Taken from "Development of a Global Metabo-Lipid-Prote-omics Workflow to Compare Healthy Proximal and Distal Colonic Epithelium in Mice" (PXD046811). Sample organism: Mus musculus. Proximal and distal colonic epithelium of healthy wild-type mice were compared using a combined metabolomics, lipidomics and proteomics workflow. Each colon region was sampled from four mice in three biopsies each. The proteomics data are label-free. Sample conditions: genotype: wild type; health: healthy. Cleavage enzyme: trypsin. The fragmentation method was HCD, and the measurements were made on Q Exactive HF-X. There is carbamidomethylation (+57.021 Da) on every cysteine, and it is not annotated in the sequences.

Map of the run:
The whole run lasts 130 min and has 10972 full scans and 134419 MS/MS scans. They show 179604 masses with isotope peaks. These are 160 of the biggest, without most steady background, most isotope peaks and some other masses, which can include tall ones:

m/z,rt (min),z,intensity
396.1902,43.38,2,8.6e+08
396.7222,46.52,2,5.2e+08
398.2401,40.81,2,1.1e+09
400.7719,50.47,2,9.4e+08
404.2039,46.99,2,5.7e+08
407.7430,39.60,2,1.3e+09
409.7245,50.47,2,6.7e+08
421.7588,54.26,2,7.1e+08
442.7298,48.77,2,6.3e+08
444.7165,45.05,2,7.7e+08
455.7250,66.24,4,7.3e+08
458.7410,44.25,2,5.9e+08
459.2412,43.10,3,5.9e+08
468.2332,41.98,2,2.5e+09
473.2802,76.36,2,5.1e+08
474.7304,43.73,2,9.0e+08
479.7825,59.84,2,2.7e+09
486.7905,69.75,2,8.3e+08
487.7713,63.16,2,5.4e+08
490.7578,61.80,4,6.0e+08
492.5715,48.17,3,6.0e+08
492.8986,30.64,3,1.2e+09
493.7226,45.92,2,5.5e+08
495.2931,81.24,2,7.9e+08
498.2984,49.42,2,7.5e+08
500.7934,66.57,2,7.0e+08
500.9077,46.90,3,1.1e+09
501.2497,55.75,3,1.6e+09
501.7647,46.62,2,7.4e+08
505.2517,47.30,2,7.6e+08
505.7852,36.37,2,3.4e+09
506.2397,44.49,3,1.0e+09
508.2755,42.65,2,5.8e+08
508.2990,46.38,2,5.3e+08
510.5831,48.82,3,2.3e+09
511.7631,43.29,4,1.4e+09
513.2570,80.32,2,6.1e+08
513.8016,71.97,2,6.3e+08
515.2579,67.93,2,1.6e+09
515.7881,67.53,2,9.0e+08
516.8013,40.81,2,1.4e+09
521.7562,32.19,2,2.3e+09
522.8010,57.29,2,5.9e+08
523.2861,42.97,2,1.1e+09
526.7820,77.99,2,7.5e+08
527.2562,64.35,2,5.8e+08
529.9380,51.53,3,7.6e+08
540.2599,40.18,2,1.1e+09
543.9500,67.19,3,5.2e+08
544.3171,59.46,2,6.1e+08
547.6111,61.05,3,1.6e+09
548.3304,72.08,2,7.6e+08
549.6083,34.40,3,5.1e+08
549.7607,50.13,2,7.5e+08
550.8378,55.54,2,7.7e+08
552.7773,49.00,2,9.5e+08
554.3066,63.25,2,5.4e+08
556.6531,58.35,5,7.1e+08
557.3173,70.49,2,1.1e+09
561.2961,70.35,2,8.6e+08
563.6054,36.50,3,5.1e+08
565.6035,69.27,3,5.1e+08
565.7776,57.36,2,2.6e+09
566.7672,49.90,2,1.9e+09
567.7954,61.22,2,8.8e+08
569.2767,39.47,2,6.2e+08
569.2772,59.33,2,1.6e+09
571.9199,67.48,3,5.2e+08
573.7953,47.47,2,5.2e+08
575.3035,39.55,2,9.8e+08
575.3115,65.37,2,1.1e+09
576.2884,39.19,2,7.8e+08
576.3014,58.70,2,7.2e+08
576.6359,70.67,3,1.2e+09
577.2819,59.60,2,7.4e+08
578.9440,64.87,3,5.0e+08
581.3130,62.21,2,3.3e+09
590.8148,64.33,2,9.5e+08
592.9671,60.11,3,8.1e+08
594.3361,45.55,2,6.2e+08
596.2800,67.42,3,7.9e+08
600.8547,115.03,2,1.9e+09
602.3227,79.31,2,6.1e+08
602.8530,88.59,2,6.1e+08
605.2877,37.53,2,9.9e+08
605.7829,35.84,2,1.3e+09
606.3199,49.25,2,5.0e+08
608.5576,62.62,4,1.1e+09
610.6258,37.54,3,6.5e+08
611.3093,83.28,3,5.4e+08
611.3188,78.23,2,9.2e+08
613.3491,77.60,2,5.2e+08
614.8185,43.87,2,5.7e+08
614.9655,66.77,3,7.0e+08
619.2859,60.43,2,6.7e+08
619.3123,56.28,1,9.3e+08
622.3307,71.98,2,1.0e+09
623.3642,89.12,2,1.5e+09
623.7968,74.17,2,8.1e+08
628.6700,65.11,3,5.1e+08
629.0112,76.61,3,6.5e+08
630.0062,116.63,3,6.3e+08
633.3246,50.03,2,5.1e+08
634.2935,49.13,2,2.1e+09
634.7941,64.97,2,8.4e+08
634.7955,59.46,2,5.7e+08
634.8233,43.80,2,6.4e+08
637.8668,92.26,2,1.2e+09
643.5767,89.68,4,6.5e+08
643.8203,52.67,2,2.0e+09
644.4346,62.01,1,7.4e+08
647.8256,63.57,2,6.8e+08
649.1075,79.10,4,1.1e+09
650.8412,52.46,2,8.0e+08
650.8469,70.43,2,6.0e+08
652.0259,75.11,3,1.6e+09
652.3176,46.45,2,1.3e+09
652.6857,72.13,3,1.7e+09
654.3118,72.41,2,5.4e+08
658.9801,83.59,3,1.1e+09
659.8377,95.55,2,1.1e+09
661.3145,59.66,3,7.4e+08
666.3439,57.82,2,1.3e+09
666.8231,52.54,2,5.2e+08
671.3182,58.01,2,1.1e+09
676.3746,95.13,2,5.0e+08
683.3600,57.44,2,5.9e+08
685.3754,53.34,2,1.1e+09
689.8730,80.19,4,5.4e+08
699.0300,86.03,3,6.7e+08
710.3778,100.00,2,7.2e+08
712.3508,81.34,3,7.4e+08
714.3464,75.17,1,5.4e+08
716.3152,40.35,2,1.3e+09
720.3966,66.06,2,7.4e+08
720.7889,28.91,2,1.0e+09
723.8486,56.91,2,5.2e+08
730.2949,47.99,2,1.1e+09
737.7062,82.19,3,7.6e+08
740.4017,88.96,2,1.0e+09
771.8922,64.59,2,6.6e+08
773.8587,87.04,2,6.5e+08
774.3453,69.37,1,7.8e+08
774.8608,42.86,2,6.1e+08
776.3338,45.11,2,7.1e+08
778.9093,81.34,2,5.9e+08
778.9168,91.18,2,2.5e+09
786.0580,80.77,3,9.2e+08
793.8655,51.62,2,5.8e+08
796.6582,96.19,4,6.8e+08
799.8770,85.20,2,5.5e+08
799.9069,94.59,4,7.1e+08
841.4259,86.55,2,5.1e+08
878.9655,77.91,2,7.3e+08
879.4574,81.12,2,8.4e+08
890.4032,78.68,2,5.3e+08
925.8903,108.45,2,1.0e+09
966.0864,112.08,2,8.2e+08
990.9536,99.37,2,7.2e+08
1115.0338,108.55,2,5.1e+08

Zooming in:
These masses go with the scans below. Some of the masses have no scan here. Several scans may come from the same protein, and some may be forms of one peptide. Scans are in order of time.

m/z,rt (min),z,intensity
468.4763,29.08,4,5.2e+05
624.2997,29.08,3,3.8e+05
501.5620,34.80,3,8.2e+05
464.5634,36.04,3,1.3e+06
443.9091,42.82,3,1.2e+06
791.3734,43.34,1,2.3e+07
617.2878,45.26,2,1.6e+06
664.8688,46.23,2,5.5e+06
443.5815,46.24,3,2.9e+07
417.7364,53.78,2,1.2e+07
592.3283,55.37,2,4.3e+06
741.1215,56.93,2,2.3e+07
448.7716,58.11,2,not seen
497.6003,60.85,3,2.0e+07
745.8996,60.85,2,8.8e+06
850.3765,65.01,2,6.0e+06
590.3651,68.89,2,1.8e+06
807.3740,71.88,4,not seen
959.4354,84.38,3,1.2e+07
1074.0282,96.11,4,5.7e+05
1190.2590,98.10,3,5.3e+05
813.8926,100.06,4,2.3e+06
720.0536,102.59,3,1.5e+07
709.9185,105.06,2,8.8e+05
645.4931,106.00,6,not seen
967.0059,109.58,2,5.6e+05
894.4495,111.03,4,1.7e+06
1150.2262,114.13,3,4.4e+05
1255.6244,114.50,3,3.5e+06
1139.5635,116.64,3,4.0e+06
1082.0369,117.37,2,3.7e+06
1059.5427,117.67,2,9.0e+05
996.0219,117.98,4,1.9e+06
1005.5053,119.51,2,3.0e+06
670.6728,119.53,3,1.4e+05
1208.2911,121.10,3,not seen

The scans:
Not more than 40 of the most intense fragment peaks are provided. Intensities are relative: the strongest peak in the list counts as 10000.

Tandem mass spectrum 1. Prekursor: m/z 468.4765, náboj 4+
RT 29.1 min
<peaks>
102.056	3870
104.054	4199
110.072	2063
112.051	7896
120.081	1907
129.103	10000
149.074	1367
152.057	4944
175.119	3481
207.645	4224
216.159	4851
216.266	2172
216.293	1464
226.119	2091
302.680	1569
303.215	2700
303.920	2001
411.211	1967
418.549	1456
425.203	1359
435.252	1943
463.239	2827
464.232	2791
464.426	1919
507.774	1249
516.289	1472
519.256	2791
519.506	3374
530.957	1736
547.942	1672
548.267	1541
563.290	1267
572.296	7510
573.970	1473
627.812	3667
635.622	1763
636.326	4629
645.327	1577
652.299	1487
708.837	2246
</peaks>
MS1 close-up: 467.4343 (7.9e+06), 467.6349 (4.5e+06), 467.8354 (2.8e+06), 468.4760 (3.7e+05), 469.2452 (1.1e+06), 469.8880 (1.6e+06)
Peak labels: imm M at 104.054 | imm E at 102.056 | y1 at 175.119 | y12(2+) at 708.837 | imm H at 110.072 | y14(4+) at 411.211 | y14(3+) at 547.942 | y11(2+) at 652.299 | y7(2+) at 425.203
Suggested sequence: DNPKIETSHMDGTNRR
ID confidence: 0.90
Alternatives: none
Protein: Nidogen-1 (Nid1, P10493)

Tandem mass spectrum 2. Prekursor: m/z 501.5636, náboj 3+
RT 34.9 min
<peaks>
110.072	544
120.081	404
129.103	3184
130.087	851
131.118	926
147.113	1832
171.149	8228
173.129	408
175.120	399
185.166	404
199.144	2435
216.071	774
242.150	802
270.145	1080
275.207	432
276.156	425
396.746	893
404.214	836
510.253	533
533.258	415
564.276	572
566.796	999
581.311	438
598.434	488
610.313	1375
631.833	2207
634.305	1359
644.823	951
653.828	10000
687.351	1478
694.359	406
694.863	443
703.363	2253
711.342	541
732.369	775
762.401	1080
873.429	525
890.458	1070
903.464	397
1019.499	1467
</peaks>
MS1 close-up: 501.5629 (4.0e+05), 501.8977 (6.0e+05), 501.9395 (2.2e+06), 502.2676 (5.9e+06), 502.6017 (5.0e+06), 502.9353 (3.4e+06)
Peak labels: y6 at 732.369 | y4 at 564.276 | imm H at 110.072 | y1 at 175.120
Suggested sequence: SGTEQMHPAPYER
ID confidence: 0.75
Alternatives: none
Protein: RalBP1-associated Eps domain-containing protein 2 (Reps2, Q80XA6), if the peptide is right
Looks chimeric with: VVSSIEQKTEGAEK, 3+, precursor 502.27. Ions: y1 at 147.113 | b2 at 199.144 | y2 at 276.156 | y4 at 404.214 | y5 at 533.258 | y6 at 634.305 | y7 at 762.401 | y8 at 890.458 | y9 at 1019.499

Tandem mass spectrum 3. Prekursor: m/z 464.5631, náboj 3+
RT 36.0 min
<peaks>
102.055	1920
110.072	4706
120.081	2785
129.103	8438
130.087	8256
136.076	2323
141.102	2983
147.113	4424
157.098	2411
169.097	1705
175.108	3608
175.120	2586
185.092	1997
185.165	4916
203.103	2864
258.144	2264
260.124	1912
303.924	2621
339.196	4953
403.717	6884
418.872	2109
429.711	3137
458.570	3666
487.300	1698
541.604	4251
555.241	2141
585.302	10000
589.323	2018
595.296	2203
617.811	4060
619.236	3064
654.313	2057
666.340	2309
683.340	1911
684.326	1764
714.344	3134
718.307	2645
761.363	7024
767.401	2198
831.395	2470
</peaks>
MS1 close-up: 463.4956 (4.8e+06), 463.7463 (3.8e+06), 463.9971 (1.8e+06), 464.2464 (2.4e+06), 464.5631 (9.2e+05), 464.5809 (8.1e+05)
Peak labels: imm H at 110.072 | a2 at 175.108 | y4 at 619.236 | b2 at 203.103 | y5 at 718.307 | y1 at 175.120 | y6 at 831.395 | y10(2+) at 595.296 | y6-64 at 767.401 | y4-64 at 555.241 | y5-64 at 654.313 | b2-18 at 185.092
Suggested sequence: TTTSAVIVHCM(ox)R
ID confidence: 0.80
Alternatives: TTTSAVM(ox)VHCLR, probability 0.10
Different peptides fit this precursor.
Protein: Carboxylesterase 1F (Ces1f, Q91WU0), if the peptide is right

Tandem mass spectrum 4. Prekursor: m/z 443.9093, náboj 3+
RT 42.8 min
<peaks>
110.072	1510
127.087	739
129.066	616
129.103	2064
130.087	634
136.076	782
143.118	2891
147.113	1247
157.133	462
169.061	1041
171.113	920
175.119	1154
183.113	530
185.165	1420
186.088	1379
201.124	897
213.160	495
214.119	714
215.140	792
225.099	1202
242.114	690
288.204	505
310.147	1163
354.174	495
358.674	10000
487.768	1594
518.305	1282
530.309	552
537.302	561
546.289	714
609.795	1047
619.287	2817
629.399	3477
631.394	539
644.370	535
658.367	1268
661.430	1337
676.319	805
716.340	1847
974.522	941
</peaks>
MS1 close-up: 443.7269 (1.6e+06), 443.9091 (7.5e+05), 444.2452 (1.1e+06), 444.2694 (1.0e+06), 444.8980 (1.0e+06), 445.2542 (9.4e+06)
Peak labels: y1-18 at 129.103 | y8(2+) at 487.768 | b2 at 186.088 | y4 at 518.305 | y1 at 147.113 | b2-17 at 169.061 | y8 at 974.522 | y1-17 at 130.087 | y9(2+) at 537.302 | y5 at 631.394
Suggested sequence: GQAVN(deam)DLITNRK
ID confidence: 0.95
Alternatives: none
Protein: Carboxylesterase 1F (Ces1f, Q91WU0)

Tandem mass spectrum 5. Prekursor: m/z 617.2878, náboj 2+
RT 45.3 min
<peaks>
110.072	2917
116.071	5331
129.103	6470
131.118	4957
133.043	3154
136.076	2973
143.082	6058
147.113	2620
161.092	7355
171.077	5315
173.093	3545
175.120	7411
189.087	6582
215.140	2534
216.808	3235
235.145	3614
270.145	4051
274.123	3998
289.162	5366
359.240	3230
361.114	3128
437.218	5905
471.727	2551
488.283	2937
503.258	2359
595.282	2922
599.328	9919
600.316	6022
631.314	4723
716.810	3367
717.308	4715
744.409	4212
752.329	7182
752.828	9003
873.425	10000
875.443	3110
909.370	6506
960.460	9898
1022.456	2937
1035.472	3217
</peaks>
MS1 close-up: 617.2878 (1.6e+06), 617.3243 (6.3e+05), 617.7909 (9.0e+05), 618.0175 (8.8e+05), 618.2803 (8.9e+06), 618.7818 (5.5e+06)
Peak labels: y7 at 873.425 | y8 at 960.460 | y1 at 175.120 | y7(2+) at 437.218 | b2 at 274.123 | imm C(cam) at 133.043 | y4 at 488.283 | y8-18(2+) at 471.727
Suggested sequence: LCSPQCAEIR
ID confidence: 0.90
Alternatives: none
Protein: NACHT, LRR and PYD domains-containing protein 6 (Nlrp6, Q91WS2)
Looks chimeric with: AECMLQQAER, 2+, precursor 618.28. Ions: y4 at 503.258 | y5 at 631.314 | y7 at 875.443 | y8 at 1035.472

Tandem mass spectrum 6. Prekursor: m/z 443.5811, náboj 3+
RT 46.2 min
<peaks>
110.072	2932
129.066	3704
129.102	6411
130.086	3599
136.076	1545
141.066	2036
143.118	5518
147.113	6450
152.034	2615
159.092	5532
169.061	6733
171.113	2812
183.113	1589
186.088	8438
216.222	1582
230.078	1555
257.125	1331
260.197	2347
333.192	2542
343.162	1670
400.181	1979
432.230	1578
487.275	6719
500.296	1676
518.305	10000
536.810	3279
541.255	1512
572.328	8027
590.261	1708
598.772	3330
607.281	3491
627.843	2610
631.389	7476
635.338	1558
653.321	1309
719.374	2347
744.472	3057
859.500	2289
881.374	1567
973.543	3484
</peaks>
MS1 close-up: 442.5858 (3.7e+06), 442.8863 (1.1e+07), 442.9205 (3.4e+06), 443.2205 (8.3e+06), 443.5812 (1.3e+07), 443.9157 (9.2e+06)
Compared with scan 4, this peptide measures about 0.98 Da lighter. Shared peaks include scan 4's b2, y1, y4 and y5. Shifted by that mass, divided by the ion's charge: that scan's y8 to 973.543, y8(2+) to 487.275, y9(2+) to 536.810.
Peak labels: y4 at 518.305 | b2 at 186.088 | y10(2+) at 572.328 | y5 at 631.389 | b2-17 at 169.061 | y8(2+) at 487.275 | y1 at 147.113 | y1-18 at 129.102 | int(AV-28) at 143.118 | y1-17 at 130.086 | y8 at 973.543 | y9(2+) at 536.810 | y6 at 744.472 | int(AV) at 171.113 | y11-17(2+) at 627.843 | y7 at 859.500 | int(AVND) at 400.181 | y4-18 at 500.296 | int(NDL) at 343.162 | int(ND) at 230.078 | b3 at 257.125
Suggested sequence: GQAVNDLITNRK
ID confidence: 0.99
Alternatives: none
Protein: Carboxylesterase 1F (Ces1f, Q91WU0)

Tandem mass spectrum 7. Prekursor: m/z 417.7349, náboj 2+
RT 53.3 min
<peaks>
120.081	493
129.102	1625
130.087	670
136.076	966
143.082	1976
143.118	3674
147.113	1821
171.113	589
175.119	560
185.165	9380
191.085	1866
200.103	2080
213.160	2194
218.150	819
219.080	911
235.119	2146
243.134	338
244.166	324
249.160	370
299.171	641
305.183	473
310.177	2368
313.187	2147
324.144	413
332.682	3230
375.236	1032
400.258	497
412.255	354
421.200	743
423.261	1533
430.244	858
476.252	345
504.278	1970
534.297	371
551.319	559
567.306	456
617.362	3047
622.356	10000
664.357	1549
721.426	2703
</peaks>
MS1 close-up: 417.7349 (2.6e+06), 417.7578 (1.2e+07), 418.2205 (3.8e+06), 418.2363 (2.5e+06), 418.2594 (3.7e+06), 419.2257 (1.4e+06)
Peak labels: a2 at 143.118 | y5(2+) at 332.682 | y1 at 147.113 | y1-18 at 129.102 | y5 at 664.357 | y3 at 430.244 | y1-17 at 130.087 | b2 at 171.113 | y4 at 567.306 | y2 at 244.166
Suggested sequence: GLPHWPK
ID confidence: 0.99
Alternatives: none
Protein: Carboxylesterase 1F (Ces1f, Q91WU0)
Looks chimeric with: LVAQLYK, 2+, precursor 417.76. Ions: b2 at 213.160 | y2 at 310.177 | b4 at 412.255 | y3 at 423.261 | y4 at 551.319 | y5 at 622.356 | y6 at 721.426

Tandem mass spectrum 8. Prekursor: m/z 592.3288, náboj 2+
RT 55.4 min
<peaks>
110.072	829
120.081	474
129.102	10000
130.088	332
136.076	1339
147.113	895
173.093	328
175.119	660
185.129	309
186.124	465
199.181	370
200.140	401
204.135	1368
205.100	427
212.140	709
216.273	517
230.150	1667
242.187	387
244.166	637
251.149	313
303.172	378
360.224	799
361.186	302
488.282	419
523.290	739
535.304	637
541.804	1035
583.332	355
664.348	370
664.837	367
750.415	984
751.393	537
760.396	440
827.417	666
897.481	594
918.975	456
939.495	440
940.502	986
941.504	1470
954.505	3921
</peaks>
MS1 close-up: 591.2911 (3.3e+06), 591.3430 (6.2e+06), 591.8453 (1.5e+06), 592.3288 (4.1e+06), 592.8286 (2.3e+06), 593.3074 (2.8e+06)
Peak labels: y1-18 at 129.102 | y10 at 954.505 | b2 at 230.150 | y2 at 204.135 | imm Y at 136.076 | y11(2+) at 541.804 | y8 at 750.415 | y1 at 147.113 | y4 at 360.224 | y5 at 523.290 | b2-18 at 212.140 | y9 at 897.481 | imm F at 120.081 | y2-18 at 186.124 | y1-17 at 130.088
Suggested sequence: TKGFGGIYGVGK
ID confidence: 0.99
Alternatives: none
Protein: Probable aminopeptidase NPEPL1 (Npepl1, Q6NSR8)

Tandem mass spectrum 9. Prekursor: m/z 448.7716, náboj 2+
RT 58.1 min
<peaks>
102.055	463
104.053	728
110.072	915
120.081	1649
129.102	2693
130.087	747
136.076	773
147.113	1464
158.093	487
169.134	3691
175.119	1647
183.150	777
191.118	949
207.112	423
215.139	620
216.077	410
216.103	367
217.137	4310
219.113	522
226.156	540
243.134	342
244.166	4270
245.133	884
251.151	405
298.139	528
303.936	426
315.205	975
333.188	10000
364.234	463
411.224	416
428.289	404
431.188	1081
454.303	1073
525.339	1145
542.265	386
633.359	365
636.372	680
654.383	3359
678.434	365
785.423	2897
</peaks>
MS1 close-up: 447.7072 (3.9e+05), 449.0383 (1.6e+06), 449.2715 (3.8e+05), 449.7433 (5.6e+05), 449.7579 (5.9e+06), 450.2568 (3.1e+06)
Peak labels: y1-18 at 129.102 | imm F at 120.081 | y1 at 147.113 | y3 at 315.205 | a2 at 191.118 | imm H at 110.072 | y1-17 at 130.087 | b2 at 219.113 | y4 at 428.289 | y6 at 678.434
Suggested sequence: AFLHIPAK
ID confidence: 0.80
Alternatives: AFLHIAPK, probability 0.10
The peaks leave doubt about the order of one residue pair.
Protein: Nidogen-1 (Nid1, P10493), if the peptide is right
Looks chimeric with: IMEAPIPK, 2+, precursor 449.76. Ions: y2 at 244.166 | b2 at 245.133 | y4 at 454.303 | y5 at 525.339 | b5 at 542.265 | y6 at 654.383 | y7 at 785.423

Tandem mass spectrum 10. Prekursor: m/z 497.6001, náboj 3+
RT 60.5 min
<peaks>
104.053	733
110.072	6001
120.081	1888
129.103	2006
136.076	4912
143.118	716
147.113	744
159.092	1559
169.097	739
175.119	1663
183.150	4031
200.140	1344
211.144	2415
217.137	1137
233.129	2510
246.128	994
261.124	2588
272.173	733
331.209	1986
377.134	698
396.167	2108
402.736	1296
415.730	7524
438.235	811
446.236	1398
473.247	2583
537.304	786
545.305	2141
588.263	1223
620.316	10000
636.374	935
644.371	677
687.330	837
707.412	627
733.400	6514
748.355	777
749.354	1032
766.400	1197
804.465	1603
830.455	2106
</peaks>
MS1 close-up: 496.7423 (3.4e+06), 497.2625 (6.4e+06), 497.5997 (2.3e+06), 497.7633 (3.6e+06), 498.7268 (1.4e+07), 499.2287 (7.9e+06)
Peak labels: b12-18(2+) at 620.316 | y1-18 at 129.103 | imm F at 120.081 | y8 at 804.465 | y8(2+) at 402.736 | b5 at 588.263 | y6 at 636.374 | b6 at 687.330 | y4 at 438.235 | y5 at 537.304 | y1 at 147.113 | y7 at 707.412
Suggested sequence: KDESQVPAVVGFSK
ID confidence: 0.99
Alternatives: none
Protein: Nidogen-1 (Nid1, P10493)

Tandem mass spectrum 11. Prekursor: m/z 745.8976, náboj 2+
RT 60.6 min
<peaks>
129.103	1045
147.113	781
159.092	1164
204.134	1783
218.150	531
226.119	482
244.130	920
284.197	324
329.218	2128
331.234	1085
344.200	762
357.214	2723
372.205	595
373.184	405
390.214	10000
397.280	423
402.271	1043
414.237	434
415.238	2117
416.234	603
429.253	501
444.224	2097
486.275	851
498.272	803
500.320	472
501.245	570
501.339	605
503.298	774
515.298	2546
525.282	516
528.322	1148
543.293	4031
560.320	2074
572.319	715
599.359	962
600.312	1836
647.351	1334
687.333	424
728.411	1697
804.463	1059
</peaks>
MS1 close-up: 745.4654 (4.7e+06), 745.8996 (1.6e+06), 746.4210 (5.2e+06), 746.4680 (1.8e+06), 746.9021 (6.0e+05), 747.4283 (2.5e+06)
The same neutral mass as scan 10, in a different charge state and at about the same time. The peaks in common include that scan's b6, y1 and y8.
Peak labels: y8 at 804.463 | y1-18 at 129.103 | b2 at 244.130 | y1 at 147.113 | b2-18 at 226.119 | b6 at 687.333
Suggested sequence: KDESQVPAVVGFSK
ID confidence: 0.60
Alternatives: none
Protein: Nidogen-1 (Nid1, P10493), if the peptide is right

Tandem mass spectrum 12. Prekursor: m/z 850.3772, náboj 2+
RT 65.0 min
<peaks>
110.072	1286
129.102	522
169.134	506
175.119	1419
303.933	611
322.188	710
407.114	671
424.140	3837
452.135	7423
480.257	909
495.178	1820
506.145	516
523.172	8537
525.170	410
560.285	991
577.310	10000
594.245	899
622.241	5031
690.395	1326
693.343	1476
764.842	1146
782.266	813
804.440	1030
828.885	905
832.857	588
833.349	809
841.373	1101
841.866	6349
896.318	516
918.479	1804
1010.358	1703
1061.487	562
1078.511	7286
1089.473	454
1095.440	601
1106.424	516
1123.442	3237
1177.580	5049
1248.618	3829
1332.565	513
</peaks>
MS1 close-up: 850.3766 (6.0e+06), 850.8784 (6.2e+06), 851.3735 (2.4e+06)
Peak labels: y5 at 577.310 | b5 at 523.172 | b4 at 452.135 | y9 at 1078.511 | precursor-17(2+) at 841.866 | y10 at 1177.580 | b6 at 622.241 | a4 at 424.140 | y11 at 1248.618 | b10 at 1123.442 | a5 at 495.178 | y8 at 918.479 | b9 at 1010.358 | y12(2+) at 693.343 | y1 at 175.119 | y6 at 690.395 | imm H at 110.072 | precursor-18(2+) at 841.373 | y7 at 804.440 | y5-17 at 560.285 | y4 at 480.257 | a6 at 594.245 | b7 at 782.266 | y2 at 322.188 | y9-17 at 1061.487 | b5-17 at 506.145 | b8 at 896.318 | b10-17 at 1106.424
Suggested sequence: CGN(-nh3)HAVCNNLPGTFR
ID confidence: 0.75
Alternatives: none
Protein: Nidogen-1 (Nid1, P10493), if the peptide is right

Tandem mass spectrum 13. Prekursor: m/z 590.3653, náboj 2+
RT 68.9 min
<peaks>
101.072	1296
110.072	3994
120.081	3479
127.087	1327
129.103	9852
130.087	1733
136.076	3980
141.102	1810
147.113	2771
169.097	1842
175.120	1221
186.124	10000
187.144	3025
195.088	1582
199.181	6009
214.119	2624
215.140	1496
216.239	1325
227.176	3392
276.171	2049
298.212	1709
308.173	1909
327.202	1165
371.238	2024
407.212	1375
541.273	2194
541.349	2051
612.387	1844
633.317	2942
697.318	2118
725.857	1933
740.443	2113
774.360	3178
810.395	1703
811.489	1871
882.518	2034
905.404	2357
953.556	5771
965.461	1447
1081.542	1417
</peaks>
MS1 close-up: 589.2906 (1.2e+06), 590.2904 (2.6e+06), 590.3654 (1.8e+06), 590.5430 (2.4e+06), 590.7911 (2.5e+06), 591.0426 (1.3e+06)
Peak labels: a2 at 199.181 | y10 at 953.556 | b2 at 227.176 | int(AAA) at 214.119 | y7 at 740.443 | y5 at 541.349 | y9 at 882.518 | y3 at 371.238 | y8 at 811.489 | y6 at 612.387 | b3 at 298.212 | imm Q at 101.072 | y1 at 175.120 | int(IAAA) at 327.202
Suggested sequence: LIAAAQAGLPVR
ID confidence: 0.99
Alternatives: none
Protein: RalBP1-associated Eps domain-containing protein 2 (Reps2, Q80XA6)

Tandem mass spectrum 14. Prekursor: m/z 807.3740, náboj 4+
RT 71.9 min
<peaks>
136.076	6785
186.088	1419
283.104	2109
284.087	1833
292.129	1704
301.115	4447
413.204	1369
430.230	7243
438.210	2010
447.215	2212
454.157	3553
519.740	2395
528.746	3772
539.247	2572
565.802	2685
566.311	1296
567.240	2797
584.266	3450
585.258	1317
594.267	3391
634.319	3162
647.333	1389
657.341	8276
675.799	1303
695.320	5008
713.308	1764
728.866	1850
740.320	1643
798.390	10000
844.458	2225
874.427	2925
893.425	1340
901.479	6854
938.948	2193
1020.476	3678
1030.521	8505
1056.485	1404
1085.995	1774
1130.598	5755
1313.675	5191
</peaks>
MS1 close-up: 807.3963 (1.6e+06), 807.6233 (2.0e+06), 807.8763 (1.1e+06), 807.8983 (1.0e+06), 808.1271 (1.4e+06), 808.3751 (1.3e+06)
Peak labels: imm Y at 136.076 | y10 at 1130.598 | b7 at 695.320 | b10(2+) at 528.746 | y16(2+) at 1020.476 | b11(2+) at 594.267 | y14(2+) at 874.427 | y10(2+) at 565.802 | b10-18(2+) at 519.740 | b9(2+) at 447.215 | y15(2+) at 938.948 | b9-18(2+) at 438.210 | y12(2+) at 728.866 | y17(2+) at 1085.995 | int(YQ) at 292.129 | b13(2+) at 740.320 | b10 at 1056.485 | y11(2+) at 647.333 | b9 at 893.425 | b11-18(2+) at 585.258 | b12(2+) at 675.799
Suggested sequence: GHRDTGAPTYMYEYQYYPSFSSPQRPK
ID confidence: 0.90
Alternatives: none
Protein: Carboxylesterase 1F (Ces1f, Q91WU0)

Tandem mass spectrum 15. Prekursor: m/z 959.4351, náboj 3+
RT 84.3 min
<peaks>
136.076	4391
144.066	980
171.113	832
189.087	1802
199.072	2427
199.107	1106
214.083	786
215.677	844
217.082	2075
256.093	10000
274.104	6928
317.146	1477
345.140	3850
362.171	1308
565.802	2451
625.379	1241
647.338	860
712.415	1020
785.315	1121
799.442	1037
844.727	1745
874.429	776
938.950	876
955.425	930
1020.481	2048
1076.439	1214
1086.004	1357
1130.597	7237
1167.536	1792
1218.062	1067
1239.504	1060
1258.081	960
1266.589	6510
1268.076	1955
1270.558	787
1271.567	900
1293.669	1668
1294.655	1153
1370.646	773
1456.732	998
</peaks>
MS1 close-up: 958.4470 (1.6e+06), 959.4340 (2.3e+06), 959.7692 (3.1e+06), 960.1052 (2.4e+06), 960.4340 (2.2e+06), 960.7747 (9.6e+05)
Relative to scan 14, this peptide measures about 350.18 Da lighter. Shared peaks include that scan's y10, y10(2+), y11(2+), y14(2+), y15(2+), y16(2+) and y17(2+). Shifted by that mass: that scan's b7 to 345.140 (b4 here).
Peak labels: b3-18 at 256.093 | y10 at 1130.597 | b3 at 274.104 | y20(2+) at 1266.589 | imm Y at 136.076 | b4 at 345.140 | y10(2+) at 565.802 | b2-18 at 199.072 | b2 at 217.082 | y16(2+) at 1020.481 | a2 at 189.087 | y18(2+) at 1167.536 | y11 at 1293.669 | a4 at 317.146 | y17(2+) at 1086.004 | int(PTY) at 362.171 | y5 at 625.379 | int(PTYMYE) at 785.315 | int(PT) at 199.107 | y19(2+) at 1218.062 | y7 at 799.442 | y6 at 712.415 | y12 at 1456.732 | y20-17(2+) at 1258.081 | y15(2+) at 938.950 | y11(2+) at 647.338 | int(PT-28) at 171.113 | y14(2+) at 874.429
Suggested sequence: DTGAPTYMYEYQYYPSFSSPQRPK
ID confidence: 0.99
Alternatives: none
Protein: Carboxylesterase 1F (Ces1f, Q91WU0)

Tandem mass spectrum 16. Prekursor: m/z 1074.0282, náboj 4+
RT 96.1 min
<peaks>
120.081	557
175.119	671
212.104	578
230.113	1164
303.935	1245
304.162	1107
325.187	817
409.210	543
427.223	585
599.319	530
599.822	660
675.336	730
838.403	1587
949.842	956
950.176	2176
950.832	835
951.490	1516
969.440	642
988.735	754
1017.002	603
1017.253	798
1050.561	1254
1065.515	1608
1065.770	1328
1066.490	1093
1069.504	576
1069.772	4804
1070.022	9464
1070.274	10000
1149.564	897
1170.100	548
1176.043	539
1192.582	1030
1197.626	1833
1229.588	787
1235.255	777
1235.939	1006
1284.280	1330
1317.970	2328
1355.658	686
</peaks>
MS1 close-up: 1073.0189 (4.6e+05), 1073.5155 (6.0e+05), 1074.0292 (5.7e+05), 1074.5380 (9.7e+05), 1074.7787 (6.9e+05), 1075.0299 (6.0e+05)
Peak labels: precursor-17(4+) iso2 at 1070.274 | precursor-17(4+) iso1 at 1070.022 | precursor-17(4+) at 1069.772 | y25(3+) iso1 at 950.176 | y9 at 1197.626 | y6 at 838.403 | y7 at 951.490 | y8 at 1050.561 | b2 at 230.113 | y2 at 304.162 | y25(3+) at 949.842 | b3-18 at 325.187 | y5 at 675.336 | y1 at 175.119 | y9(2+) iso1 at 599.822 | b17-17(2+) at 969.440 | b4-17 at 427.223 | b2-18 at 212.104 | imm F at 120.081 | y20(2+) at 1170.100 | b21-17(2+) at 1176.043 | y9(2+) at 599.319
Suggested sequence: QTITFQECAHDDARPALPSTQQLSVDSVFVLYNKEER
ID confidence: 0.90
Alternatives: none
Protein: Nidogen-1 (Nid1, P10493)

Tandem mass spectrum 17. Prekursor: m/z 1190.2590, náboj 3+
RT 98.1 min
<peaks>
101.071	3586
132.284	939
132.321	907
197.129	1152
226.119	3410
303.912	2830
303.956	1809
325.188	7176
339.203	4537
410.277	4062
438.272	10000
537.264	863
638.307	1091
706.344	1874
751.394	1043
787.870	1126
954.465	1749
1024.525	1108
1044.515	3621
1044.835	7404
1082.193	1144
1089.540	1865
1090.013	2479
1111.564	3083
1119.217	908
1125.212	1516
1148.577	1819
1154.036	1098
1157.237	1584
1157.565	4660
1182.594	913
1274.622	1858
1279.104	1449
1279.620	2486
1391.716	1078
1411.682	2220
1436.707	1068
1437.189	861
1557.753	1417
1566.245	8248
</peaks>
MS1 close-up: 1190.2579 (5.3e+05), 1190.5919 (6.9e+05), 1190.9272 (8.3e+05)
Peak labels: b4 at 438.272 | y28(2+) at 1566.245 | b3 at 325.188 | y31(3+) iso1 at 1157.565 | int(PQI) at 339.203 | a4 at 410.277 | imm Q at 101.071 | int(PQ) at 226.119 | y11 at 1111.564 | y13 at 1411.682 | y13(2+) at 706.344 | y19(2+) at 1089.540 | y12 at 1274.622 | y31(3+) at 1157.237 | y22(2+) at 1279.104 | y28-17(2+) at 1557.753 | b2 at 197.129 | y29(3+) at 1082.193 | y14(2+) at 787.870 | y10 at 1024.525 | y20(2+) at 1154.036 | y6 at 638.307 | b13 at 1391.716 | y7 at 751.394 | y5 at 537.264
Suggested sequence: VPQIPYGASVHIEPYTELYHYSSSVITSSSTR
ID confidence: 0.90
Alternatives: none
Protein: Nidogen-1 (Nid1, P10493)

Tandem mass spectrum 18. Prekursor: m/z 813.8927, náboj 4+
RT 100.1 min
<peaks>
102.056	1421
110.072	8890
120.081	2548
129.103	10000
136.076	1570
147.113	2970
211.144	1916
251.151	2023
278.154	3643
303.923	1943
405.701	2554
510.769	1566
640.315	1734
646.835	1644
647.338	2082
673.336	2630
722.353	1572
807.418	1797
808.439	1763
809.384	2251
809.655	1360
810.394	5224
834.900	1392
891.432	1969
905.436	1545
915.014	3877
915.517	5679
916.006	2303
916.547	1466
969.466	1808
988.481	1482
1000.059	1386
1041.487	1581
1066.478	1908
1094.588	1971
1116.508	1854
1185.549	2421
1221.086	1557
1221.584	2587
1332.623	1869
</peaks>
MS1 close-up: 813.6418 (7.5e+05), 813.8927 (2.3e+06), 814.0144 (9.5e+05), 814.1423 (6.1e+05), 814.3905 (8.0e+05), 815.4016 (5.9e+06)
Peak labels: y1-18 at 129.103 | imm H at 110.072 | b7 at 810.394 | y2 at 278.154 | y1 at 147.113 | b6 at 673.336 | y21(2+) iso1 at 1221.584 | b7(2+) at 405.701 | imm F at 120.081 | y11 at 1185.549 | int(LH) at 251.151 | b15(2+) at 891.432 | int(PL) at 211.144 | y18(2+) at 1066.478 | y12 at 1332.623 | y9 at 969.466 | b16(3+) at 640.315 | y27(3+) at 1041.487 | imm Y at 136.076 | b9(2+) at 510.769 | y21(2+) at 1221.086 | imm E at 102.056 | b14(2+) at 834.900
Suggested sequence: KCGDLVHPLVYCPELHFSEFTSAVADMK via the M+2 peak
ID confidence: 0.90
Alternatives: none
Protein: Probable aminopeptidase NPEPL1 (Npepl1, Q6NSR8)

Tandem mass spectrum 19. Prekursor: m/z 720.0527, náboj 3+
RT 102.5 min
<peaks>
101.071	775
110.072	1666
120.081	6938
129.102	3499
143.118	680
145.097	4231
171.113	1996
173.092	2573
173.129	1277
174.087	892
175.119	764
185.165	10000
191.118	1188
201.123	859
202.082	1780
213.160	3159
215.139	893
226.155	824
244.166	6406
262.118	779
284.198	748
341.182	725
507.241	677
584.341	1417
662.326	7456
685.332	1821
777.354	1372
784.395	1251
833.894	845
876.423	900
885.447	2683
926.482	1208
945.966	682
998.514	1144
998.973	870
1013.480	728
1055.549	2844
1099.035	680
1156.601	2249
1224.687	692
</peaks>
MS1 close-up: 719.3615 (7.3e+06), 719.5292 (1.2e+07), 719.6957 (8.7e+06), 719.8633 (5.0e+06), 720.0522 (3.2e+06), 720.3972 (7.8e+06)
Peak labels: imm F at 120.081 | y2 at 244.166 | y1-18 at 129.102 | b2 at 202.082 | y5 at 584.341 | a2 at 174.087 | y2-18 at 226.155 | imm Q at 101.071 | y3-18 at 341.182
Suggested sequence: NSDQFVTSVLDGVVLPKDPK
ID confidence: 0.60
Alternatives: none
Protein: Carboxylesterase 1F (Ces1f, Q91WU0), if the peptide is right
Looks chimeric with: VALTGLTVAEYFR, 2+, precursor 720.40. Ions: b2 at 171.113 | y1 at 175.119 | b3 at 284.198 | y5 at 685.332 | y6 at 784.395 | y7 at 885.447 | y9 at 1055.549 | y10 at 1156.601

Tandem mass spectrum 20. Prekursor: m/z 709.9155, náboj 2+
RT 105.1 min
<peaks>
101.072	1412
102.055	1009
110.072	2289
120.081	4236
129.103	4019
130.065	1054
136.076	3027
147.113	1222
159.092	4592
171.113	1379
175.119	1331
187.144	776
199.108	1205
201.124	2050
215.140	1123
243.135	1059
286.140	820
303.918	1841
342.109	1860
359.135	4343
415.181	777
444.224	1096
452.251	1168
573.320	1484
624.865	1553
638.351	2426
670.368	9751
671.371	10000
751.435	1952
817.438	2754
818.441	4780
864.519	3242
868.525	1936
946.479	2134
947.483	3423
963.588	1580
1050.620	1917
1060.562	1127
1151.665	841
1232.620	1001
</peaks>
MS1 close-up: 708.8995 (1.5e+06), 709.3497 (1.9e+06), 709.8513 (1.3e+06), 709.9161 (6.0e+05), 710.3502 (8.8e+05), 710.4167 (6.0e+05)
Peak labels: imm F at 120.081 | y1-18 at 129.103 | y8 at 864.519 | y6 at 638.351 | y7 at 751.435 | y10 at 1050.620 | y9 at 963.588 | y12(2+) at 624.865 | b2 at 171.113 | y1 at 147.113 | y4 at 452.251 | y11 at 1151.665 | int(PTS) at 286.140
Suggested sequence: LGPTSVLLSVSAFK
ID confidence: 0.99
Alternatives: none
Protein: NACHT, LRR and PYD domains-containing protein 6 (Nlrp6, Q91WS2)
Looks chimeric with: WGDIEFPPPFGR, 2+, precursor 709.35. Ions: y1 at 175.119 | b3 at 359.135 | y6 at 670.368 | y7 at 817.438 | y8 at 946.479

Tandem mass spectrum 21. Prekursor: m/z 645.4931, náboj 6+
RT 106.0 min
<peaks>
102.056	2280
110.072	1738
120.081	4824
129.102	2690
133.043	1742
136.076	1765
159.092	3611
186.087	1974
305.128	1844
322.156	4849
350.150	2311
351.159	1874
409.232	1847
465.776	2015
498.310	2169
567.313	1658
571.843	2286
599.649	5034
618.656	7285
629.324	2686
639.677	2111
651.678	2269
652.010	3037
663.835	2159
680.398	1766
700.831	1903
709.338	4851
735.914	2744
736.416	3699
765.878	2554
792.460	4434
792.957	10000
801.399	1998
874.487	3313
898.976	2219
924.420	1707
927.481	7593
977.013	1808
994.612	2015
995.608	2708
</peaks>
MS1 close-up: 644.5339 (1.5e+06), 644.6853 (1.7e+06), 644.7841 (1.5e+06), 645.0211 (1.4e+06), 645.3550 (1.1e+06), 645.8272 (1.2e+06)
Peak labels: y17(2+) at 927.481 | y17(3+) at 618.656 | y16(3+) at 599.649 | b12(2+) at 709.338 | imm F at 120.081 | y18(3+) iso1 at 652.010 | y1-18 at 129.102 | b11(2+) at 629.324 | b13(2+) at 765.878 | imm E at 102.056 | y18(3+) at 651.678 | y16(2+) at 898.976 | y8(2+) at 465.776 | b14(2+) at 801.399 | b2 at 186.087 | b12-17(2+) at 700.831 | y7(2+) at 409.232 | y18(2+) at 977.013 | y6 at 680.398 | imm Y at 136.076 | imm C(cam) at 133.043 | imm H at 110.072 | y5 at 567.313
Suggested sequence: QGFKDNLHAVFCLAENAVGPNATRPDDIHLLYSGK
ID confidence: 0.90
Alternatives: none
Protein: Probable aminopeptidase NPEPL1 (Npepl1, Q6NSR8)

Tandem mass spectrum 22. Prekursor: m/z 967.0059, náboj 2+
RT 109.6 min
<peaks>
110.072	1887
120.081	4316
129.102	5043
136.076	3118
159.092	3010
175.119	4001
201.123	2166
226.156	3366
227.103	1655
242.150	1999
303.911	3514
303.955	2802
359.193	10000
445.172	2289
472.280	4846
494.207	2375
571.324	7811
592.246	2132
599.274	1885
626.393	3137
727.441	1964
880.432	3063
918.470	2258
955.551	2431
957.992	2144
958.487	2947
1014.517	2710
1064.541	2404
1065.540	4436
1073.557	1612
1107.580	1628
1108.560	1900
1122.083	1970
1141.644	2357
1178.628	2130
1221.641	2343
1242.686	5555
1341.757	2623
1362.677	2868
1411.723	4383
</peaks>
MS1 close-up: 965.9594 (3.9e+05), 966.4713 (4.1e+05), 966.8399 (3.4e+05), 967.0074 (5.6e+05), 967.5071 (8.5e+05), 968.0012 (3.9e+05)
Peak labels: y3 at 359.193 | y11(2+) at 571.324 | y12 at 1242.686 | y4 at 472.280 | imm F at 120.081 | int(PK) at 226.156 | precursor-17(2+) at 958.487 | b13 at 1362.677 | y13 at 1341.757 | y9 at 955.551 | y11 at 1141.644 | b4 at 445.172 | int(VT) at 201.123 | precursor-18(2+) at 957.992 | b5 at 592.246 | y7 at 727.441
Suggested sequence: NSDQFVTSVLDGVVLPKD
ID confidence: 0.99
Alternatives: none
Protein: Carboxylesterase 1F (Ces1f, Q91WU0)

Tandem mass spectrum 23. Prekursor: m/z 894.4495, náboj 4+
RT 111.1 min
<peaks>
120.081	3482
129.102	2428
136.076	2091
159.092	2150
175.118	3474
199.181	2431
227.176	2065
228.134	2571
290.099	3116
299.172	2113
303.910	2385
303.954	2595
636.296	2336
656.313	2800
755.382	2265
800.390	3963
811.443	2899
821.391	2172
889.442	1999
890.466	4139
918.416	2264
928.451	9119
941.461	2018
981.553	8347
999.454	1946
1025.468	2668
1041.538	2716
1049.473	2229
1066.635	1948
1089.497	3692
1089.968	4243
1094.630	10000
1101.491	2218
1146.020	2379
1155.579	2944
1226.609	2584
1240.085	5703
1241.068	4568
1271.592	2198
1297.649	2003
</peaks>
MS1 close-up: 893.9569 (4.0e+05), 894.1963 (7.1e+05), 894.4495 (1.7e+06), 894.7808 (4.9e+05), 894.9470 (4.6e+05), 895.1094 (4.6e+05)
Peak labels: b10 at 1094.630 | b9 at 981.553 | y22(2+) at 1240.085 | imm F at 120.081 | y1 at 175.118 | b7 at 811.443 | y6 at 656.313 | y7 at 755.382 | y18(2+) at 1049.473 | y9 at 1101.491 | imm W at 159.092 | y8 at 941.461 | precursor-18(4+) at 889.442 | a10 at 1066.635
Suggested sequence: RILAQDNLGLPNGLTFDAFSSQLCWVDAGTHR via the M+2 peak
ID confidence: 0.70
Alternatives: RILAQDNLGLPN(deam)GLTFDAFSSQLCWVDAGTHR via the M+1 peak, probability 0.15
A deamidated peptide is hard to tell from a heavier isotope of the unmodified one.
Protein: Nidogen-1 (Nid1, P10493)

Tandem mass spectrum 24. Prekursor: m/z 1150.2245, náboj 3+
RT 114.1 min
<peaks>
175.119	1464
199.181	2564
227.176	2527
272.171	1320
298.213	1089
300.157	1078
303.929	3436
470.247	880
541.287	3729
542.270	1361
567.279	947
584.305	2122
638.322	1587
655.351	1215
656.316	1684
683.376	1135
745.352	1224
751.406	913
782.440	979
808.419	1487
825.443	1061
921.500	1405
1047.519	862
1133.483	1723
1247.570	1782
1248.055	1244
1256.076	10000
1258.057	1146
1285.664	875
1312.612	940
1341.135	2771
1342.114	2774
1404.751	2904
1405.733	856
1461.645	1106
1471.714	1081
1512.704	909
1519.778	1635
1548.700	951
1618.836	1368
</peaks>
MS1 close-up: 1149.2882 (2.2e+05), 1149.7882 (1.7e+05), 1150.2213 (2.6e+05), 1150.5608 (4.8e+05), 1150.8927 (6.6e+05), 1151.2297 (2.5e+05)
Peak labels: y22(2+) at 1256.076 | y5 at 541.287 | y24(2+) at 1341.135 | a2 at 199.181 | b2 at 227.176 | y22-17(2+) at 1247.570 | y9 at 1133.483 | y6 at 656.316 | b6-17 at 638.322 | b8-17 at 808.419 | y1 at 175.119 | b9-17 at 921.500 | b6 at 655.351 | y12 at 1461.645 | b3 at 298.213 | b8 at 825.443 | y13 at 1548.700 | y23(2+) at 1312.612 | b7-17 at 751.406 | y4 at 470.247
Suggested sequence: ILAQDNLGLPNGLTFDAFSSQLCW(diox)VDAGTHR
ID confidence: 0.40
Alternatives: none
Protein: Nidogen-1 (Nid1, P10493), if the peptide is right

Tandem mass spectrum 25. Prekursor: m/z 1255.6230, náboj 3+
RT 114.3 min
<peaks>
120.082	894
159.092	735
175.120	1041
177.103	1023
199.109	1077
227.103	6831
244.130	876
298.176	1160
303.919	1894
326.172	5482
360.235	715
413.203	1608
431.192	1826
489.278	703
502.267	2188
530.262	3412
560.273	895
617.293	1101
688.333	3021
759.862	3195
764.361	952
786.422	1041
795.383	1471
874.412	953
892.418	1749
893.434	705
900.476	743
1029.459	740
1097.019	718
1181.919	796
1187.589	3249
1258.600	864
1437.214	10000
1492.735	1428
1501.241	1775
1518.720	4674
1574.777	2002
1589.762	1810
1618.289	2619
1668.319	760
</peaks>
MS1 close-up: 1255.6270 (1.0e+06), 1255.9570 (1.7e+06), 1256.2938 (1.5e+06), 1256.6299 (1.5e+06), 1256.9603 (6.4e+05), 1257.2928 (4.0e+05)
Peak labels: y28(2+) at 1437.214 | int(PE) at 227.103 | int(PEV) at 326.172 | y15 at 1518.720 | b5 at 530.262 | y34(3+) at 1187.589 | y15(2+) at 759.862 | int(PEVSFQ) at 688.333 | y31(2+) at 1618.289 | a5 at 502.267 | y30(2+) at 1574.777 | b4 at 431.192 | y16 at 1589.762 | y29(2+) at 1501.241 | b8 at 892.418 | int(PEVS) at 413.203 | y16(2+) at 795.383 | y29-17(2+) at 1492.735 | b6 at 617.293 | int(PT) at 199.109 | y1 at 175.120 | a2 at 177.103 | b8-18 at 874.412 | b7 at 764.361 | int(PEVSF) at 560.273 | imm F at 120.082 | y13 at 1258.600 | imm W at 159.092 | y3 at 360.235 | y4 at 489.278
Suggested sequence: GFPEVSFQPTSVVVVTWESVAPYGGPSSSPAEEGKR
ID confidence: 0.90
Alternatives: none
Protein: Nidogen-1 (Nid1, P10493)

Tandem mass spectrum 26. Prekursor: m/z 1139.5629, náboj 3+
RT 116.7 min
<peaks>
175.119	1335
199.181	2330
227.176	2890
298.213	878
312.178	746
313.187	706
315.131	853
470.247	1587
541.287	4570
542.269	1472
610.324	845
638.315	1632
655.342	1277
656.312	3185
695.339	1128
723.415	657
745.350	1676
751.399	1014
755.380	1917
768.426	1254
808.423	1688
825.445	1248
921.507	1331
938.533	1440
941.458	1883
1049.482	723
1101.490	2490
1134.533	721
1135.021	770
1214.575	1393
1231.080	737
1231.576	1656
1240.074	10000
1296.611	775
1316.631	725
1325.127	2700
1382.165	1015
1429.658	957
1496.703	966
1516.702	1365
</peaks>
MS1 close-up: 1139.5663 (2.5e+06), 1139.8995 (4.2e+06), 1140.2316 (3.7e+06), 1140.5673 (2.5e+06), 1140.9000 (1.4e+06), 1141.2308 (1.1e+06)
Peak labels: y22(2+) at 1240.074 | y6 at 656.312 | b2 at 227.176 | y24(2+) at 1325.127 | y9 at 1101.490 | a2 at 199.181 | y7 at 755.380 | y8 at 941.458 | b8-17 at 808.423 | y22-17(2+) at 1231.576 | b6-17 at 638.315 | y4 at 470.247 | b9 at 938.533 | y10 at 1214.575 | y13 at 1516.702 | y1 at 175.119 | b9-17 at 921.507 | b6 at 655.342 | b7 at 768.426 | b8 at 825.445 | b7-17 at 751.399 | y12 at 1429.658 | b3 at 298.213 | int(AQD) at 315.131 | y23(2+) at 1296.611 | y2 at 312.178 | y22-18(2+) at 1231.080 | y24-17(2+) at 1316.631 | y18(2+) at 1049.482 | y20(2+) at 1134.533 | int(LAQ) at 313.187
Suggested sequence: ILAQDNLGLPNGLTFDAFSSQLCWVDAGTHR
ID confidence: 0.99
Alternatives: none
Protein: Nidogen-1 (Nid1, P10493)

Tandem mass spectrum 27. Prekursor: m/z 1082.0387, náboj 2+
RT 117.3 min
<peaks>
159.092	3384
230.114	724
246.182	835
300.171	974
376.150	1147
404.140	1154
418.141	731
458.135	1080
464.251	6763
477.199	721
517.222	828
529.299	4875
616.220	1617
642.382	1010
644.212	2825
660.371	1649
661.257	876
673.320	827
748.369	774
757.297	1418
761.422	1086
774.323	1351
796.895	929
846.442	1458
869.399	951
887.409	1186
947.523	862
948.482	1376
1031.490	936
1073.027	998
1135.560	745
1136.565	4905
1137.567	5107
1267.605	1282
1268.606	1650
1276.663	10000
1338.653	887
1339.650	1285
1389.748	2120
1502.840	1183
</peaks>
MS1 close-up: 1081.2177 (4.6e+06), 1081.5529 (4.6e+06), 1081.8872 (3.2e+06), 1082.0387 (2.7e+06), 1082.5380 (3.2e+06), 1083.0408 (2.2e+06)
Peak labels: y12 at 1276.663 | y5 at 529.299 | imm W at 159.092 | b5-17 at 644.212 | y13 at 1389.748 | b6-17 at 757.297 | b6 at 774.323 | b7 at 887.409 | y14 at 1502.840 | int(CGW) at 404.140 | b4-17 at 458.135 | y6 at 642.382 | precursor-18(2+) at 1073.027 | int(WL) at 300.171 | b7-18 at 869.399 | y9 at 947.523 | y2 at 246.182 | int(CGWL) at 517.222 | b3 at 418.141 | a2 at 230.114
Suggested sequence: QECGWLLPTMTGFLPADVK
ID confidence: 0.90
Alternatives: none
Protein: Carboxylesterase 1F (Ces1f, Q91WU0)

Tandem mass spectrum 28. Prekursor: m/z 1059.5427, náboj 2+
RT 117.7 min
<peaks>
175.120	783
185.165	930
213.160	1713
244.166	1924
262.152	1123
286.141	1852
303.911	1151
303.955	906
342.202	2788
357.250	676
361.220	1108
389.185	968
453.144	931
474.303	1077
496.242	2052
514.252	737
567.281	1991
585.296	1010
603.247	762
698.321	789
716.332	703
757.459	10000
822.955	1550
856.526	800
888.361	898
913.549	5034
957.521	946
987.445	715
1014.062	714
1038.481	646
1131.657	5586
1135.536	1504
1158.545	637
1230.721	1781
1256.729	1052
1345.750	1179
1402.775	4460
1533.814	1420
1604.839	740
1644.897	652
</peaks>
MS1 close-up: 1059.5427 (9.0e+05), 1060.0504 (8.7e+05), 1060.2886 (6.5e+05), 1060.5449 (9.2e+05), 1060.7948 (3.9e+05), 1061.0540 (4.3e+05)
Peak labels: y7 at 757.459 | y11 at 1131.657 | y9 at 913.549 | y14 at 1402.775 | b5-18 at 496.242 | b6-18 at 567.281 | b3 at 286.141 | y12 at 1230.721 | int(VL) at 213.160 | y15 at 1533.814 | y13 at 1345.750 | y2 at 262.152 | y3 at 361.220 | y4 at 474.303 | y19-18(2+) at 957.521 | int(VL-28) at 185.165 | y8 at 856.526 | b7-18 at 698.321 | y1 at 175.120 | y16 at 1604.839 | b5 at 514.252 | b10 at 987.445 | b7 at 716.332
Suggested sequence: EGVLDAMGDVAFGVPSVIVSR
ID confidence: 0.90
Alternatives: none
Protein: Carboxylesterase 1F (Ces1f, Q91WU0)

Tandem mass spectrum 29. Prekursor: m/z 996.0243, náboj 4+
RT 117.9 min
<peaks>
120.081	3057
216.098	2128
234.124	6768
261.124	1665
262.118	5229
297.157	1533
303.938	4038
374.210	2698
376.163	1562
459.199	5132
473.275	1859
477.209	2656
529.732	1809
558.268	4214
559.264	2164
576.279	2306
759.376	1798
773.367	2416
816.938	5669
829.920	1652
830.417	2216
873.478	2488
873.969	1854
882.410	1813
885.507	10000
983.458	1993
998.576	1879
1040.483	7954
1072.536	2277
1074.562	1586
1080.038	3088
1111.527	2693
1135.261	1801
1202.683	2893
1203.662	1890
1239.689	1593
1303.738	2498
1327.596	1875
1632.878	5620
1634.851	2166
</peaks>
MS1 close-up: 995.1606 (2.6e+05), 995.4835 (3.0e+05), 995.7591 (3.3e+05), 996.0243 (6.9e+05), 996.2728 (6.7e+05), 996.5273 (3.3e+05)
Peak labels: y8 at 885.507 | a2 at 234.124 | y15(2+) at 816.938 | y15 at 1632.878 | b2 at 262.118 | b4-18 at 459.199 | b5-18 at 558.268 | imm F at 120.081 | y11 at 1202.683 | int(PYI) at 374.210 | b4 at 477.209 | y12 at 1303.738 | y16(2+) at 873.478 | b5 at 576.279 | int(NT) at 216.098 | y9 at 998.576 | int(VPYI) at 473.275 | y30(3+) at 1135.261 | int(PY) at 261.124 | b3 at 376.163
Suggested sequence: NFNTVPYIVGINKQECGWLLPTMTGFLPADVKLDK via the M+2 peak
ID confidence: 0.85
Alternatives: none
Protein: Carboxylesterase 1F (Ces1f, Q91WU0)

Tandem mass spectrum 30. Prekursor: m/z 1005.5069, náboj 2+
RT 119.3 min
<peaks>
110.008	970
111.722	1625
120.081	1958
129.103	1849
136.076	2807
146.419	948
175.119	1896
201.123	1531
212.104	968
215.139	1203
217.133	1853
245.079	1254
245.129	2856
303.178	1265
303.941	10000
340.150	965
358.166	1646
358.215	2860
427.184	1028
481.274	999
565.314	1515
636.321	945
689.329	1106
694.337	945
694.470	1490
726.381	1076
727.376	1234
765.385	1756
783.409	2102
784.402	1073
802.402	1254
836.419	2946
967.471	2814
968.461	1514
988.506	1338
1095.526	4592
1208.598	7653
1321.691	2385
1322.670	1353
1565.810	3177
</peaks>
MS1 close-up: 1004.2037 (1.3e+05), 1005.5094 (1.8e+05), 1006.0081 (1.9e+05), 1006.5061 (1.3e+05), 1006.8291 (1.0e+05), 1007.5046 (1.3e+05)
Peak labels: y10 at 1208.598 | y9 at 1095.526 | y13 at 1565.810 | y7 at 836.419 | int(PFI) at 358.215 | int(PF) at 245.129 | y8 at 967.471 | imm Y at 136.076 | y11 at 1321.691 | y13(2+) at 783.409 | imm F at 120.081 | y1 at 175.119 | int(PF-28) at 217.133 | y6 at 765.385 | b3 at 358.166 | int(LS) at 201.123 | y4 at 565.314 | y2 at 303.178 | b2 at 245.079 | b7 at 802.402 | y12-17(2+) at 726.381 | b7-18 at 784.402 | b4-18 at 427.184 | b3-18 at 340.150
Suggested sequence: EDLSPFIIQMAAEYVQR
ID confidence: 0.99
Alternatives: none
Protein: Nidogen-1 (Nid1, P10493)

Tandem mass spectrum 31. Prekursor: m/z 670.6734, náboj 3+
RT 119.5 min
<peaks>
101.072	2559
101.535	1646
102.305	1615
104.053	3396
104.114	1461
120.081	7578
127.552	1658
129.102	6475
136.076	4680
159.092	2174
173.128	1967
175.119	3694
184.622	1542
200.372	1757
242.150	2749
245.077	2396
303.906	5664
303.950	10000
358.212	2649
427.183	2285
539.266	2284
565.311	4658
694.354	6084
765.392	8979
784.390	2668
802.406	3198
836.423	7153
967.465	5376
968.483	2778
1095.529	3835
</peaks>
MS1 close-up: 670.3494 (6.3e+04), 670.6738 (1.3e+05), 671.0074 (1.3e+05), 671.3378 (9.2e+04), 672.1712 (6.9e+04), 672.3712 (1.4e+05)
Same neutral mass as scan 30, in a different charge state and at about the same time. The peaks in common include scan 30's b2, b7, y1, y4, y6, y7, y8 and y9.
Peak labels: y6 at 765.392 | imm F at 120.081 | y7 at 836.423 | y5 at 694.354 | y8 at 967.465 | imm Y at 136.076 | y4 at 565.311 | y9 at 1095.529 | y1 at 175.119 | imm M at 104.053 | b7 at 802.406 | int(IQ) at 242.150 | b7-18 at 784.390 | int(PFI) at 358.212 | imm Q at 101.072 | b2 at 245.077 | b4-18 at 427.183 | y9-18(2+) at 539.266
Suggested sequence: EDLSPFIIQMAAEYVQR
ID confidence: 0.99
Alternatives: none
Protein: Nidogen-1 (Nid1, P10493)

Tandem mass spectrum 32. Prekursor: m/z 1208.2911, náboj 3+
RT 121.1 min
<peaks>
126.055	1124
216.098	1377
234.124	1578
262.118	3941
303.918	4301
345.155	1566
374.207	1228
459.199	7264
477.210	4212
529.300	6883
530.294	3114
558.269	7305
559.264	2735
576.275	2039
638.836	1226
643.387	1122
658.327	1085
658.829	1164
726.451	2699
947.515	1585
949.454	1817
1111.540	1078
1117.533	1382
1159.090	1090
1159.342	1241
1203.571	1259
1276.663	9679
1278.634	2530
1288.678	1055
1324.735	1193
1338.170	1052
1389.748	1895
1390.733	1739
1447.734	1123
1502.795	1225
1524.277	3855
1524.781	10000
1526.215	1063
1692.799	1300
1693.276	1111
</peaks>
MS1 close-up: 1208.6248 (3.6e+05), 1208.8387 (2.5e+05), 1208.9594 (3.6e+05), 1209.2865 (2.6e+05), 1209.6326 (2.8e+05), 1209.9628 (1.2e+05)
Compared with scan 27, the neutral mass is about 1459.79 Da heavier. Shared peaks include that scan's y5, y9, y12 and y13.
Peak labels: y27(2+) iso1 at 1524.781 | y12 at 1276.663 | b5-18 at 558.269 | b4-18 at 459.199 | y5 at 529.300 | b4 at 477.210 | b2 at 262.118 | y27(2+) at 1524.277 | int(PYIVG) at 530.294 | b5 at 576.275 | y13 at 1389.748 | y9 at 947.515 | a2 at 234.124 | int(NT) at 216.098 | int(PYI) at 374.207 | y12(2+) at 638.836 | int(PYIVGI) at 643.387
Suggested sequence: NFNTVPYIVGINKQECGWLLPTMTGFLPADVK
ID confidence: 0.60
Alternatives: none
Protein: Carboxylesterase 1F (Ces1f, Q91WU0), if the peptide is right

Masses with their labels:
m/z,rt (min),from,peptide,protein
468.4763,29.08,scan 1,DNPKIETSHMDGTNRR,Nid1
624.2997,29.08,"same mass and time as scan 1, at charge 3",DNPKIETSHMDGTNRR,Nid1
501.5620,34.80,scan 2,SGTEQMHPAPYER (uncertain),"Reps2, if the peptide is right"
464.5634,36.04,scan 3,TTTSAVIVHCM(ox)R (uncertain),"Ces1f, if the peptide is right"
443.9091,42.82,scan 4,GQAVN(deam)DLITNRK,Ces1f
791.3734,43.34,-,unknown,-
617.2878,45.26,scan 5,LCSPQCAEIR,Nlrp6
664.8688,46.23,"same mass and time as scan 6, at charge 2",GQAVNDLITNRK,Ces1f
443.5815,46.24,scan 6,GQAVNDLITNRK,Ces1f
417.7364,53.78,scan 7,GLPHWPK,Ces1f
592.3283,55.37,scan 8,TKGFGGIYGVGK,Npepl1
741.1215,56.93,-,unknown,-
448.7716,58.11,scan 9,AFLHIPAK (uncertain),"Nid1, if the peptide is right"
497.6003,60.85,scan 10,KDESQVPAVVGFSK,Nid1
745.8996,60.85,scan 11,KDESQVPAVVGFSK (uncertain),"Nid1, if the peptide is right"
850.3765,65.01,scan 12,CGN(-nh3)HAVCNNLPGTFR (uncertain),"Nid1, if the peptide is right"
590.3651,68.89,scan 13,LIAAAQAGLPVR,Reps2
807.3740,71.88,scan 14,GHRDTGAPTYMYEYQYYPSFSSPQRPK,Ces1f
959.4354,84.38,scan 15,DTGAPTYMYEYQYYPSFSSPQRPK,Ces1f
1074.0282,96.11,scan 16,QTITFQECAHDDARPALPSTQQLSVDSVFVLYNKEER,Nid1
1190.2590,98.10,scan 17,VPQIPYGASVHIEPYTELYHYSSSVITSSSTR,Nid1
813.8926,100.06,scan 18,KCGDLVHPLVYCPELHFSEFTSAVADMK via the M+2 peak,Npepl1
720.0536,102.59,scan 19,NSDQFVTSVLDGVVLPKDPK (uncertain),"Ces1f, if the peptide is right"
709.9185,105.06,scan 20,LGPTSVLLSVSAFK,Nlrp6
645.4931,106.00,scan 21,QGFKDNLHAVFCLAENAVGPNATRPDDIHLLYSGK,Npepl1
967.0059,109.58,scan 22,NSDQFVTSVLDGVVLPKD,Ces1f
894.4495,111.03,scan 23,RILAQDNLGLPNGLTFDAFSSQLCWVDAGTHR via the M+2 peak (uncertain),Nid1
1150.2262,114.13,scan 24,ILAQDNLGLPNGLTFDAFSSQLCW(diox)VDAGTHR (only a guess),"Nid1, if the peptide is right"
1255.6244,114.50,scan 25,GFPEVSFQPTSVVVVTWESVAPYGGPSSSPAEEGKR,Nid1
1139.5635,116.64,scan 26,ILAQDNLGLPNGLTFDAFSSQLCWVDAGTHR,Nid1
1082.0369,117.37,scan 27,QECGWLLPTMTGFLPADVK,Ces1f
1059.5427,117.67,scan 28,EGVLDAMGDVAFGVPSVIVSR,Ces1f
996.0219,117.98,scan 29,NFNTVPYIVGINKQECGWLLPTMTGFLPADVKLDK via the M+2 peak,Ces1f
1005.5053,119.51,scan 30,EDLSPFIIQMAAEYVQR,Nid1
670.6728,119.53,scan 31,EDLSPFIIQMAAEYVQR,Nid1
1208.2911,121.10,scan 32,NFNTVPYIVGINKQECGWLLPTMTGFLPADVK (uncertain),"Ces1f, if the peptide is right"

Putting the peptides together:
- Scans 1, 10, 16, 17, 23, 25, 26, 30 and 31: 8 peptides of Nidogen-1 (Nid1, P10493). These scans cover residues 124-176, 210-223, 554-585, 609-645 and 1084-1130 of its 1245 residues. Scans 9, 11, 12 and 24 may belong here too.
- Scans 4, 6, 7, 14, 15, 22, 27, 28 and 29: 8 peptides of Carboxylesterase 1F (Ces1f, Q91WU0). These scans cover residues 94-105, 313-330, 339-373, 413-460 and 511-517 of its 561 residues. Scans 3, 19 and 32 may belong here too.
- Scans 5 and 20: 2 peptides of NACHT, LRR and PYD domains-containing protein 6 (Nlrp6, Q91WS2). These scans cover residues 102-115 and 336-345 of its 869 residues.
- Scans 8, 18 and 21: 3 peptides of Probable aminopeptidase NPEPL1 (Npepl1, Q6NSR8). These scans cover residues 222-233, 300-334 and 403-430 of its 524 residues.